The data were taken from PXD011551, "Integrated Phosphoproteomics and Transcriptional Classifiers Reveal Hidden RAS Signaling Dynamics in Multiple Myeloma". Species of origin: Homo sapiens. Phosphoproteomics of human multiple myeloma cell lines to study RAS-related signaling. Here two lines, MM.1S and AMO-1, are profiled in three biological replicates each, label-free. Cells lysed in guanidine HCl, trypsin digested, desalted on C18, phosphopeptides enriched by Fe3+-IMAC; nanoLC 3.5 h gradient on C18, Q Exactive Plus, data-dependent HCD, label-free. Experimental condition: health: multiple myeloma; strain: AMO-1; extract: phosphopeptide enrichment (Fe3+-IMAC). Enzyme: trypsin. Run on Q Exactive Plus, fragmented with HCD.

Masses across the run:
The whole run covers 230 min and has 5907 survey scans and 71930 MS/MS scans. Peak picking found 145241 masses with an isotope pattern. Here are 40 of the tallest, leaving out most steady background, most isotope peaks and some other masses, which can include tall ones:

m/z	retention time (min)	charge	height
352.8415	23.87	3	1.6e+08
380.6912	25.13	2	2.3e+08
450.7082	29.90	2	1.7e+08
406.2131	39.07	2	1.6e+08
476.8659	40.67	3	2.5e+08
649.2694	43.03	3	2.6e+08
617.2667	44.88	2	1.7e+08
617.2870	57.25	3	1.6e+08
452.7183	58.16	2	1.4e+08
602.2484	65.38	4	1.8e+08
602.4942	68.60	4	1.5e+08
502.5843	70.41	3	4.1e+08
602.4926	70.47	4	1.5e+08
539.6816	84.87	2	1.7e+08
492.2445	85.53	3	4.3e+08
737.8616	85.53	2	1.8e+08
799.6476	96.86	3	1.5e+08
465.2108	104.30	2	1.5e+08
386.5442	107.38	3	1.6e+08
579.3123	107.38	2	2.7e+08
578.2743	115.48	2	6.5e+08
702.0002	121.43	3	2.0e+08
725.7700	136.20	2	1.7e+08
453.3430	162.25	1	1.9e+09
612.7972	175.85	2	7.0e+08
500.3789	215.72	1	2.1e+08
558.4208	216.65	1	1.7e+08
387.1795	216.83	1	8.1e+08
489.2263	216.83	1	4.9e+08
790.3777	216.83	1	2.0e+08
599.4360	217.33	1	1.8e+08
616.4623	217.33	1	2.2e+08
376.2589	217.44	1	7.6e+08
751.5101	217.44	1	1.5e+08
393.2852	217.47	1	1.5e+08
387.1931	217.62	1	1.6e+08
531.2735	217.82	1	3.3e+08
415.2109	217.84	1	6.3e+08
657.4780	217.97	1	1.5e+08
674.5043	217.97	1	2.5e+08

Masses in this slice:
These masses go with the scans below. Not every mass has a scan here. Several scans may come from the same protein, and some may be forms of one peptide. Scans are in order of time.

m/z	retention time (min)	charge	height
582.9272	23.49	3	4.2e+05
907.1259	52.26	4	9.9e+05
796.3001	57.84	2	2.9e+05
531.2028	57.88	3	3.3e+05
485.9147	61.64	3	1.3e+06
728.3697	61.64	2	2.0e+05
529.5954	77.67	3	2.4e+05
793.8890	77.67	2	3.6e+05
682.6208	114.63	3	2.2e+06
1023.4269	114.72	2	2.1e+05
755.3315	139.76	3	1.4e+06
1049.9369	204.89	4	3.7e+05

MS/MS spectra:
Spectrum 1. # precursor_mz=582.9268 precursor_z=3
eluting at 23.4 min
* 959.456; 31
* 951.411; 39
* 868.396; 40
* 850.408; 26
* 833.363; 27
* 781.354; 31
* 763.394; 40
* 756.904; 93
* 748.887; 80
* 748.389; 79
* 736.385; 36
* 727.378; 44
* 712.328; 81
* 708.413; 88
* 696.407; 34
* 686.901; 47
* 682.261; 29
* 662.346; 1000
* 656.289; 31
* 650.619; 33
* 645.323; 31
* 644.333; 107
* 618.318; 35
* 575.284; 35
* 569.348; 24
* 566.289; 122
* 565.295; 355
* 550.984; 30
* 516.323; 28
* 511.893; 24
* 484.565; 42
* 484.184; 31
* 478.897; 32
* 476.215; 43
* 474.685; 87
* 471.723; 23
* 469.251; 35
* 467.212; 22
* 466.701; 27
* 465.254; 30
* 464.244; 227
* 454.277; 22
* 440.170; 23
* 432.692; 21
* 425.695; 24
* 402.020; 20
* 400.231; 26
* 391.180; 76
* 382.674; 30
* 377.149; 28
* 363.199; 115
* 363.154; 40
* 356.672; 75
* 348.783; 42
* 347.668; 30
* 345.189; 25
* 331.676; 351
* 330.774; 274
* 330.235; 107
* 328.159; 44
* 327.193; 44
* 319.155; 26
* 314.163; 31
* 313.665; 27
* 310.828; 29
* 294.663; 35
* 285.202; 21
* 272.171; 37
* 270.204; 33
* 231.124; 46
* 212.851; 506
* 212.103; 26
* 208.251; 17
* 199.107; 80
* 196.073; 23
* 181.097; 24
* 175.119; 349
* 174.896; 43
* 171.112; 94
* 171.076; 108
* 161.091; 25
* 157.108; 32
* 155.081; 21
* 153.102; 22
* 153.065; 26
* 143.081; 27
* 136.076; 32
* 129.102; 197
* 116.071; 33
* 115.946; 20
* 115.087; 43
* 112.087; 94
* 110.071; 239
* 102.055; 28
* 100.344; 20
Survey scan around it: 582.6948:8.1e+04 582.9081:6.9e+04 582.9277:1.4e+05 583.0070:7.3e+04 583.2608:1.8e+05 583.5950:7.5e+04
Peaks accounted for: {"y1 +R": 175.119, "y3 +ST": 363.199, "y4 +T": 464.244, "y5 +T": 565.295, "y6 +P": 662.346, "y6^2": 331.676, "y7 +T": 763.394, "b2 +KR": 285.202, "b3 +D": 400.231, "b5 +S[Phospho]D": 682.261, "b6^2 +A": 377.149, "y1-H2O": 157.108, "y3-H2O": 345.189, "y6-H2O": 644.333, "y6-NH3": 645.323, "b4-H3PO4": 469.251, "b6-H3PO4^2": 328.159, "b7-H3PO4^2": 356.672, "b8-H2O^2": 440.170, "b9-NH3^2": 484.184, "internal TP-CO": 171.112, "internal TP-H2O": 181.097, "internal TP": 199.107, "internal TTST": 391.180, "imm(R-NH3)": 112.087}
Candidate sequences:
  KRDS[Phospho]DAGSSTPTTSTR: 0.99
From: SWI/SNF-related matrix-associated actin-dependent regulator of chromatin subfamily A member 4 (SMARCA4, P51532)

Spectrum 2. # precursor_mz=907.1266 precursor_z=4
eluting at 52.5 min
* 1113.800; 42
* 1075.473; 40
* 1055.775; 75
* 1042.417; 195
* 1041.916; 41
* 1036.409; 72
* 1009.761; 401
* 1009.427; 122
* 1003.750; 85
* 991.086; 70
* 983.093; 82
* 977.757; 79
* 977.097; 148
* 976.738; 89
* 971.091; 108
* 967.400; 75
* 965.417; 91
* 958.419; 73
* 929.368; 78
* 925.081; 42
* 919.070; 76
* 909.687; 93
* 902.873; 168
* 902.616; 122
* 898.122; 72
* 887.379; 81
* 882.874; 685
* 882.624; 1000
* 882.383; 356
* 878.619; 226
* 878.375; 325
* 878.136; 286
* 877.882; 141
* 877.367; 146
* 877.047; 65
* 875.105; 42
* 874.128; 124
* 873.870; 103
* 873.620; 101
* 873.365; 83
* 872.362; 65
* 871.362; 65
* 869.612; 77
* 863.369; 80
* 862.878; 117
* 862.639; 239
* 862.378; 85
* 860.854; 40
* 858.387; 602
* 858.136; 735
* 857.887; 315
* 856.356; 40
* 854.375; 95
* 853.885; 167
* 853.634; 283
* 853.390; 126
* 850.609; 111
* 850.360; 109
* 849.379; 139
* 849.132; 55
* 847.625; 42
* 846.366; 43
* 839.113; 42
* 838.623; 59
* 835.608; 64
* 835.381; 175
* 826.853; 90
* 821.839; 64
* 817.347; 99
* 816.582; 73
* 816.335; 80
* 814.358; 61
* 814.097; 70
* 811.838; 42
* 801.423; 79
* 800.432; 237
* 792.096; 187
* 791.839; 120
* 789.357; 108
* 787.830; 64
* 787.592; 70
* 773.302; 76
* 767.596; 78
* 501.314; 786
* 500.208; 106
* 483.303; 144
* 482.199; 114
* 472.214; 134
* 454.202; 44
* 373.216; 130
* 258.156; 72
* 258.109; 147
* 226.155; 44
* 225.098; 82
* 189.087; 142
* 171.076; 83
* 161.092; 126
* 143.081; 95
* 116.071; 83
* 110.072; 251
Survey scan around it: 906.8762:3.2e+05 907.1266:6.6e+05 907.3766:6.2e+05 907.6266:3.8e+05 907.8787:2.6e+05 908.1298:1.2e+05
Peaks accounted for: no assignments
Candidate sequences: no confident match

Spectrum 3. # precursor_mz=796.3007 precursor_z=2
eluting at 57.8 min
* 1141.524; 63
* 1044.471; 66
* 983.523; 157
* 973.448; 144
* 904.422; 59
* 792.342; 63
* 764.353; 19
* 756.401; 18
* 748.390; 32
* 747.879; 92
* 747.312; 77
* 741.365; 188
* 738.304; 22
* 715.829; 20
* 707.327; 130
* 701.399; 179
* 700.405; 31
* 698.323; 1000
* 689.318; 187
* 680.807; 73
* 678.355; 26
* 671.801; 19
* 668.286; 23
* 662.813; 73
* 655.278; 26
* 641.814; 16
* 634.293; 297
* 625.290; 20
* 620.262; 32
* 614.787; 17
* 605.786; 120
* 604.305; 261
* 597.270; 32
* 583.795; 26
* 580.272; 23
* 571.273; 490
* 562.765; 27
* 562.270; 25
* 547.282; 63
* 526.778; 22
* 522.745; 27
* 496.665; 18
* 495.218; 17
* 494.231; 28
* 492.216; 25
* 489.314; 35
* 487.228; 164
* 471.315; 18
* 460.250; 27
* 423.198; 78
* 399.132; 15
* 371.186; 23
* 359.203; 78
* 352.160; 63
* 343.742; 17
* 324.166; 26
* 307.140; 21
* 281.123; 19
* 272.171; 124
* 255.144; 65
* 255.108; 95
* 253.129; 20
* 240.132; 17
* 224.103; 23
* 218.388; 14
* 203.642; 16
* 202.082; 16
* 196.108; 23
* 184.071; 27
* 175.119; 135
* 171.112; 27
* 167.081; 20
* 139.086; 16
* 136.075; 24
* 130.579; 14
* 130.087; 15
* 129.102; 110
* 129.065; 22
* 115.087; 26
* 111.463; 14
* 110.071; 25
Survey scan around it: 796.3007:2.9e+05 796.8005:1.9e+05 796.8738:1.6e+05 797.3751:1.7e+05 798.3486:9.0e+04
Peaks accounted for: {"y1 +R": 175.119, "y2 +P": 272.171, "y3 +S": 359.203, "y4 +T": 460.250, "y5 +S": 547.282, "y6 +G": 604.305, "y7 +H": 741.365, "y7^2": 371.186, "y8 +Y": 904.422, "y11^2 +PAS[Phospho]": 620.262, "b2 +AG": 129.065, "y2-NH3": 255.144, "y9-H3PO4": 973.448, "y9-H3PO4^2": 487.228, "y10-H3PO4": 1044.471, "y10-H3PO4^2": 522.745, "y11-H3PO4": 1141.524, "y11-H3PO4^2": 571.273, "b4-H3PO4": 255.108, "b5-H3PO4": 352.160, "b6-H3PO4": 423.198, "prec-H3PO4^2": 747.312, "imm(H)": 110.071, "imm(Y)": 136.075}
Candidate sequences:
  AGGS[Phospho]PAS[Phospho]YHGSTSPR: 0.99
From: Isoform 2 of Epsin-2 (EPN2, O95208-2) (or a close relative)

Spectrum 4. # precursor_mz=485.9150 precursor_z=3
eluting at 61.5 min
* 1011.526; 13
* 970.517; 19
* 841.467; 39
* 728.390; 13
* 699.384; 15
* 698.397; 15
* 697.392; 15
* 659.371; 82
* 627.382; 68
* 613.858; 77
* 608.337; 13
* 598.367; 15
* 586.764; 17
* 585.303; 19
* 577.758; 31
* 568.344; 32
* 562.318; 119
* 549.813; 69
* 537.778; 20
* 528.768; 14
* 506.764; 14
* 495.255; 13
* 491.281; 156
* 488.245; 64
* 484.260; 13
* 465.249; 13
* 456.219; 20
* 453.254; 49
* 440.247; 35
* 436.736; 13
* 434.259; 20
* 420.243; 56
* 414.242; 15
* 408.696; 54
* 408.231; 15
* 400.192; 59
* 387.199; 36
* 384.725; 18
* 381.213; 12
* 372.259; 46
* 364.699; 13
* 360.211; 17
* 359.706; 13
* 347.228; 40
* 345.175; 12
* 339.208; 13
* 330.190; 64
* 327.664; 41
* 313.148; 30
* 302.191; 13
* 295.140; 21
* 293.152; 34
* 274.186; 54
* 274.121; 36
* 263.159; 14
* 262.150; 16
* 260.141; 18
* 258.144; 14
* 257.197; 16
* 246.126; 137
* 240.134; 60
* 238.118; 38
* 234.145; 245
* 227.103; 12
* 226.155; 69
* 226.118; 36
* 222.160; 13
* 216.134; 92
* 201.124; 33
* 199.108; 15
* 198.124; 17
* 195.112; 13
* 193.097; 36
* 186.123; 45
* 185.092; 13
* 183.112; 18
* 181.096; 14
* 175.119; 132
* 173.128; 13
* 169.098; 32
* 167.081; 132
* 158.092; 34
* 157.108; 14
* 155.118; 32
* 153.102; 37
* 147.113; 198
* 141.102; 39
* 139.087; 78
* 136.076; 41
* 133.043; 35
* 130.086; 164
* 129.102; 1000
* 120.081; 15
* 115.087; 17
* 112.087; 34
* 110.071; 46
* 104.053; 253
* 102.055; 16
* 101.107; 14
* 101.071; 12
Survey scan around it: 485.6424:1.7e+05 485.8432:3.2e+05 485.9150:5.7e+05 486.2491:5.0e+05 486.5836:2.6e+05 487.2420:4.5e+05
Peaks accounted for: {"y1 +K": 147.113, "y2 +S": 234.145, "y3 +I": 347.228, "y4 +S": 434.259, "y5 +G": 491.281, "y6 +A": 562.318, "y7 +P": 659.371, "y7^2": 330.190, "b2 +MK": 260.141, "y1-H2O": 129.102, "y1-NH3": 130.086, "y2-H2O": 216.134, "y8-H3PO4": 728.390, "y8-H3PO4^2": 364.699, "y10-H3PO4": 970.517, "y11-H3PO4^2": 549.813, "y12-H3PO4^2": 613.858, "b6-H3PO4": 699.384, "b10-H3PO4": 1011.526, "prec-H3PO4^3": 453.254, "internal PAG": 226.118, "internal GSI-H2O": 240.134, "internal GSI": 258.144, "internal PAGS": 313.148, "internal GSIS": 345.175, "imm(K)": 101.107, "imm(E)": 102.055, "imm(M)": 104.053}
Candidate sequences:
  MKKELS[Phospho]PAGSISK: 0.99
From: Poly(A)-specific ribonuclease PARN (PARN, O95453)

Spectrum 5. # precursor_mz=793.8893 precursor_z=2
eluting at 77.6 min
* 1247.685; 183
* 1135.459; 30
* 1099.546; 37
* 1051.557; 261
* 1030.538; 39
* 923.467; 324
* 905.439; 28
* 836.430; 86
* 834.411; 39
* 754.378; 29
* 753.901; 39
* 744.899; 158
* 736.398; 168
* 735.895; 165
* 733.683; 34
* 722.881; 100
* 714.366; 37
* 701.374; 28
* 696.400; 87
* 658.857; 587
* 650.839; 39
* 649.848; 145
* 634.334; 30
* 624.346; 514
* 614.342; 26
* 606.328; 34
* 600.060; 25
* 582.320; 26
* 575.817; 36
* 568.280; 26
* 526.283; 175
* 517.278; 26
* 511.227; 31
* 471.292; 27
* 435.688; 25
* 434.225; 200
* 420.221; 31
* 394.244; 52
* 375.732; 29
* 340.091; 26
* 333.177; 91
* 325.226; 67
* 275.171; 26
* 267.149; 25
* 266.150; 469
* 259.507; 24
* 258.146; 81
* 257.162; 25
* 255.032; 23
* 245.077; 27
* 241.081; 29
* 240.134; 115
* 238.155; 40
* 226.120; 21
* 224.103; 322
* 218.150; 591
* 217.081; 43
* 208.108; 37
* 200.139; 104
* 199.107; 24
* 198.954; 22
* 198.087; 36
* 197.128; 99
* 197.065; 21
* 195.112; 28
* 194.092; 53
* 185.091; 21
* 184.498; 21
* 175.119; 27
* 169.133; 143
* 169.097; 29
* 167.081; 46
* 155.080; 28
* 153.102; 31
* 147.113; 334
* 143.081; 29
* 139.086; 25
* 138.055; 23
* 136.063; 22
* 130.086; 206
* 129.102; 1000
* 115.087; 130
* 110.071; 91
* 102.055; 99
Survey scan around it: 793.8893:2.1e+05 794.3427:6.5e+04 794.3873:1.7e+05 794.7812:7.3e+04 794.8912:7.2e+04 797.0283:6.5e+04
Peaks accounted for: {"y1 +K": 147.113, "y2 +A": 218.150, "y3 +D": 333.177, "y4 +T": 434.225, "y6 +SI": 634.334, "y8 +TT": 836.430, "y9 +S": 923.467, "y10 +K": 1051.557, "y10^2": 526.283, "y11^2 +V": 575.817, "y12 +P": 1247.685, "y12^2": 624.346, "b3 +ATS[Phospho]": 340.091, "y1-H2O": 129.102, "y1-NH3": 130.086, "y2-H2O": 200.139, "y10-H2O^2": 517.278, "y13-H3PO4^2": 658.857, "b2-H2O": 155.080, "b11-H2O^2": 568.280, "prec-H3PO4^2": 744.899, "internal PV-CO": 169.133, "internal PV": 197.128, "internal TD": 217.081, "internal PVK": 325.226}
Candidate sequences:
  ATS[Phospho]PVKSTTSITDAK: 0.98
From: Anillin (ANLN, Q9NQW6)

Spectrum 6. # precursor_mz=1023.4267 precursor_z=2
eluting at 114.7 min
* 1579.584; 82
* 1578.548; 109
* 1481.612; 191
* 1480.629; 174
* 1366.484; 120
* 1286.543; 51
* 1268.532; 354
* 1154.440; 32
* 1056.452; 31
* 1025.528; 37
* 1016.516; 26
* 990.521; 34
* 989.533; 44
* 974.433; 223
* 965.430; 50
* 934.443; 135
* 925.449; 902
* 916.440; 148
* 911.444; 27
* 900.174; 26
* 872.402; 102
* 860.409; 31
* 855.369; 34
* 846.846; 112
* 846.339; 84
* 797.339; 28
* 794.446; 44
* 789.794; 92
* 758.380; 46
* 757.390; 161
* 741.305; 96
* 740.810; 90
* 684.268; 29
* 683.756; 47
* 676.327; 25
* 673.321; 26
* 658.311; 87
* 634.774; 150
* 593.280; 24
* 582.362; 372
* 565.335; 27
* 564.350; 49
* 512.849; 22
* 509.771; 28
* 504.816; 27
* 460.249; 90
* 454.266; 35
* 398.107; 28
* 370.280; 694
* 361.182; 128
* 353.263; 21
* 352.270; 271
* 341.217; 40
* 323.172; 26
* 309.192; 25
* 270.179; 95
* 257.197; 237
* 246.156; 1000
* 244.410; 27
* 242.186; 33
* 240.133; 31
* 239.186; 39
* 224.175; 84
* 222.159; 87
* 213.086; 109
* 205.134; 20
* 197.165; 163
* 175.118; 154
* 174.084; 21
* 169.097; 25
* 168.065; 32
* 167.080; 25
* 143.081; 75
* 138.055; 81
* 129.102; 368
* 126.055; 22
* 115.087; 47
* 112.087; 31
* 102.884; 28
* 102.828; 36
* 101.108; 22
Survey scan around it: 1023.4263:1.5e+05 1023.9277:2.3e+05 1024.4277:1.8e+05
Peaks accounted for: {"y1 +R": 175.118, "y2 +A": 246.156, "y3 +D": 361.182, "y4 +V": 460.249, "b2 +KK": 257.197, "b3 +I": 370.280, "b5 +PD": 582.362, "b7 +PD": 794.446, "y6-H3PO4": 658.311, "y8-H3PO4": 872.402, "y10-H3PO4": 1154.440, "y12-H3PO4^2": 683.756, "y14-H3PO4^2": 789.794, "y15-H3PO4^2": 846.339, "b2-H2O": 239.186, "b3-H2O": 352.270, "b5-H2O": 564.350, "b5-NH3": 565.335, "a1": 101.108, "prec-H3PO4^2": 974.433, "internal PD": 213.086, "internal KI": 242.186, "internal KIPD": 454.266, "imm(R-NH3)": 112.087, "y15-H3PO4^2+i": 846.846}
Candidate sequences:
  KKIPDPDS[Phospho]DDVS[Phospho]EVDAR: 0.99
From: SWI/SNF-related matrix-associated actin-dependent regulator of chromatin subfamily A member 4 (SMARCA4, P51532)

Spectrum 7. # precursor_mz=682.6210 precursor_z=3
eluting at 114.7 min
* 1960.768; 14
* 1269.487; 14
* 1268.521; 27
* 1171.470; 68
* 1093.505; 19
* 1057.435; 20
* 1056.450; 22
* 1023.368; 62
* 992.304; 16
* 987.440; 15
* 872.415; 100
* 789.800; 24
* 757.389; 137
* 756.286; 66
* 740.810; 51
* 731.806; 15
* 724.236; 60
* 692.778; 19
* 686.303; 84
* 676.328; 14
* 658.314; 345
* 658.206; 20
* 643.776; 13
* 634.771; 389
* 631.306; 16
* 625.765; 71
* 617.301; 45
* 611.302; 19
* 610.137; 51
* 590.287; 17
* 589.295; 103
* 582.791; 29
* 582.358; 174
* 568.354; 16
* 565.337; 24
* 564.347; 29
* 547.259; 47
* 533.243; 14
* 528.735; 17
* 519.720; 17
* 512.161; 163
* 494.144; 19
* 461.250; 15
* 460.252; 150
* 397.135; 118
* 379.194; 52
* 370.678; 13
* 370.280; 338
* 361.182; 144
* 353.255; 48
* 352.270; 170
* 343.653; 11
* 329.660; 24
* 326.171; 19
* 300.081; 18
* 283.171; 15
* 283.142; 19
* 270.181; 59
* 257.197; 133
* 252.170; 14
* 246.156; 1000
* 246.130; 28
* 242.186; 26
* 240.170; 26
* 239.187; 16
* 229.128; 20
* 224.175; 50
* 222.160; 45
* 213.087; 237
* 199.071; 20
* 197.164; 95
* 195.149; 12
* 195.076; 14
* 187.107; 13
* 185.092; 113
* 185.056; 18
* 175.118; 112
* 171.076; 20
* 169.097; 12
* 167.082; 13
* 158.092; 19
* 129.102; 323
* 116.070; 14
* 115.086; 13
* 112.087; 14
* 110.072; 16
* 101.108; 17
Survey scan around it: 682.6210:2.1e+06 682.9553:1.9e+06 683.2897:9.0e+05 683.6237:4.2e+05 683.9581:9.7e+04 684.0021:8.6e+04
The same neutral mass as scan 6, at another charge and at about the same time. The peaks in common include that scan's b2, b3, b5, y1, y2, y3 and y4.
Peaks accounted for: {"y1 +R": 175.118, "y2 +A": 246.156, "y3 +D": 361.182, "y4 +V": 460.252, "y5 +E": 589.295, "y6 +S[Phospho]": 756.286, "b2 +KK": 257.197, "b2^2": 129.102, "b3 +I": 370.280, "b5 +PD": 582.358, "y1-NH3": 158.092, "y2-NH3": 229.128, "y6-H3PO4": 658.314, "y6-H3PO4^2": 329.660, "y7-H3PO4": 757.389, "y7-H3PO4^2": 379.194, "y8-H3PO4": 872.415, "y9-H3PO4": 987.440, "y12-NH3^2": 724.236, "y14-H3PO4^2": 789.800, "b2-H2O": 239.187, "b2-NH3": 240.170, "b3-H2O": 352.270, "b3-NH3": 353.255, "b5-H2O": 564.347, "b5-NH3": 565.337, "b5-NH3^2": 283.171, "b10-H3PO4": 1093.505, "b10-H3PO4^2": 547.259, "a1": 101.108, "internal PD-CO": 185.092, "internal PD": 213.087, "internal KI": 242.186, "internal IPD": 326.171, "internal PDS[Phospho]DD": 610.137, "imm(R-NH3)": 112.087}
Candidate sequences:
  KKIPDPDS[Phospho]DDVS[Phospho]EVDAR: 0.99
From: SWI/SNF-related matrix-associated actin-dependent regulator of chromatin subfamily A member 4 (SMARCA4, P51532)

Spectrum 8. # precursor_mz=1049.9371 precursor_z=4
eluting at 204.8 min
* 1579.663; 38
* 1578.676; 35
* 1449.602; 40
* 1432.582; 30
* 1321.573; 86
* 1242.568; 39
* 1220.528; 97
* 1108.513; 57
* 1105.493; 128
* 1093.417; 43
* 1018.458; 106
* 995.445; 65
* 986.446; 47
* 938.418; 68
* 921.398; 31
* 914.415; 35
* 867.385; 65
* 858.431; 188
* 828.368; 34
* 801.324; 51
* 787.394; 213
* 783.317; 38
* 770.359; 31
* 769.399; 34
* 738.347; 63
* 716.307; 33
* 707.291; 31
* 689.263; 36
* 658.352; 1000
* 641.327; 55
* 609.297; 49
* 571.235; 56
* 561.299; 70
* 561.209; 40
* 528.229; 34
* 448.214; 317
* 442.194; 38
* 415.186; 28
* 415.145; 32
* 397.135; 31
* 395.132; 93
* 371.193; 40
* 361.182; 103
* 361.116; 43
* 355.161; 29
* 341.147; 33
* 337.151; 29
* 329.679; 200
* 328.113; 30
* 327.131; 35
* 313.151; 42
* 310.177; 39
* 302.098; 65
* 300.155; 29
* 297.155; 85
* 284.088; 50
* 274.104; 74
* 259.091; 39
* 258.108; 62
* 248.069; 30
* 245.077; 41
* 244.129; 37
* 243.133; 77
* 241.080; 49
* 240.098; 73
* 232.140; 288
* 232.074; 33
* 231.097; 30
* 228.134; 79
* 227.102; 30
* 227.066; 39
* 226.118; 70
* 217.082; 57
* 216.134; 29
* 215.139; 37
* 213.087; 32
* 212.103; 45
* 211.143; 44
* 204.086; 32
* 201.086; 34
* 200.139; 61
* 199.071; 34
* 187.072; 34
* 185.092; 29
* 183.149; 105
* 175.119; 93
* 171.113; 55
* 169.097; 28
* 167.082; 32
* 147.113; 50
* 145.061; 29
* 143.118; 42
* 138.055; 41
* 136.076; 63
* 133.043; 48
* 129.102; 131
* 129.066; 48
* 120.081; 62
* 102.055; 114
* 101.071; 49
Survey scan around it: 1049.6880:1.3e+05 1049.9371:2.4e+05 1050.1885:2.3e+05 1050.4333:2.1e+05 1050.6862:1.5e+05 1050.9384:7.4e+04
Peaks accounted for: {"y1 +R": 175.119, "y2 +G": 232.140, "y3 +E": 361.182, "y4 +S": 448.214, "y5 +L": 561.299, "y6 +P": 658.352, "y6^2": 329.679, "y7 +E": 787.394, "y8 +A": 858.431, "y9 +C[Carbamidomethyl]": 1018.458, "y10 +S": 1105.493, "y11 +D": 1220.528, "y12 +T": 1321.573, "y14 +EQ": 1578.676, "b2 +NL": 228.134, "b3 +S[Phospho]": 395.132, "b10": 1093.417, "y6-NH3": 641.327, "y7-NH3": 770.359, "y13-H2O^2": 716.307, "b3-H3PO4": 297.155, "b5-H2O": 561.209, "b6-H3PO4": 609.297, "b6-H2O": 689.263, "b7-H3PO4": 738.347, "b8-H3PO4": 867.385, "b9-H3PO4": 938.418, "b10-H3PO4": 995.445, "a2": 200.139, "internal AG": 129.066, "internal GL-CO": 143.118, "internal PS-H2O": 167.082, "internal GL": 171.113, "internal PL-CO": 183.149, "internal PS": 185.092, "internal GE": 187.072, "internal DT-H2O": 199.071, "internal EA": 201.086, "internal PL": 211.143, "internal TE-H2O": 213.087, "internal LE-CO": 215.139, "internal DT": 217.082, "internal ED-H2O": 227.066, "internal EP": 227.102, "internal TE": 231.097, "internal C[Carbamidomethyl]A": 232.074, "internal QE-H2O": 240.098, "internal EE-H2O": 241.080, "internal LE": 243.133, "internal ED": 245.077, "internal SC[Carbamidomethyl]": 248.069, "internal QE": 258.108, "internal EE": 259.091, "internal SEG": 274.104, "internal EDG-H2O": 284.088, "internal GLE": 300.155, "internal EDG": 302.098, "internal PSQ": 313.151, "internal C[Carbamidomethyl]AE": 361.116, "internal LEQ": 371.193, "internal PSQE": 442.194, "internal PSQEE": 571.235, "imm(Q)": 101.071, "imm(E)": 102.055, "imm(C(cam))": 133.043}
Candidate sequences:
  NLS[Phospho]PSQEEAGLEDGVS[Phospho]GEISDTELEQTDSC[Carbamidomethyl]AEPLSEGR as its M+1 isotope: 0.40
  NLS[Phospho]PSQEEAGLEDGVSGEIS[Phospho]DTELEQTDSC[Carbamidomethyl]AEPLSEGR as its M+1 isotope: 0.35
  NLS[Phospho]PSQEEAGLEDGVSGEISDT[Phospho]ELEQTDSC[Carbamidomethyl]AEPLSEGR as its M+1 isotope: 0.15
The site of the modification is ambiguous.
From: Poly(A)-specific ribonuclease PARN (PARN, O95453)

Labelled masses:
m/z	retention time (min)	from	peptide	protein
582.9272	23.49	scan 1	KRDS[Phospho]DAGSSTPTTSTR	SMARCA4
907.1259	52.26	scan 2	not assigned	-
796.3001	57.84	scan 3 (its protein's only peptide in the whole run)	AGGS[Phospho]PAS[Phospho]YHGSTSPR	EPN2 (or a close relative) (rests on one peptide)
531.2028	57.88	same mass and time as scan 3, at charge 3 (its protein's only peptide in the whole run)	AGGS[Phospho]PAS[Phospho]YHGSTSPR	EPN2 (or a close relative) (rests on one peptide)
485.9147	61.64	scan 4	MKKELS[Phospho]PAGSISK	PARN
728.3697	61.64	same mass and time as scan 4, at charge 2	MKKELS[Phospho]PAGSISK	PARN
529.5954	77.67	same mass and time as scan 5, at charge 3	ATS[Phospho]PVKSTTSITDAK	ANLN
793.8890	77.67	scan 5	ATS[Phospho]PVKSTTSITDAK	ANLN
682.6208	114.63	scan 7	KKIPDPDS[Phospho]DDVS[Phospho]EVDAR	SMARCA4
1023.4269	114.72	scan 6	KKIPDPDS[Phospho]DDVS[Phospho]EVDAR	SMARCA4
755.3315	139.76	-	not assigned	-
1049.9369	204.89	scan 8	NLS[Phospho]PSQEEAGLEDGVS[Phospho]GEISDTELEQTDSC[Carbamidomethyl]AEPLSEGR as its M+1 isotope (site uncertain)	PARN

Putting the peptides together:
- Scans 1, 6 and 7: 2 peptides of SWI/SNF-related matrix-associated actin-dependent regulator of chromatin subfamily A member 4 (SMARCA4, P51532). These scans cover residues 688-704 and 1414-1429 of its 1647 residues.
- Scans 4 and 8: 2 peptides of Poly(A)-specific ribonuclease PARN (PARN, O95453). These scans cover residues 568-605 and 614-626 of its 639 residues.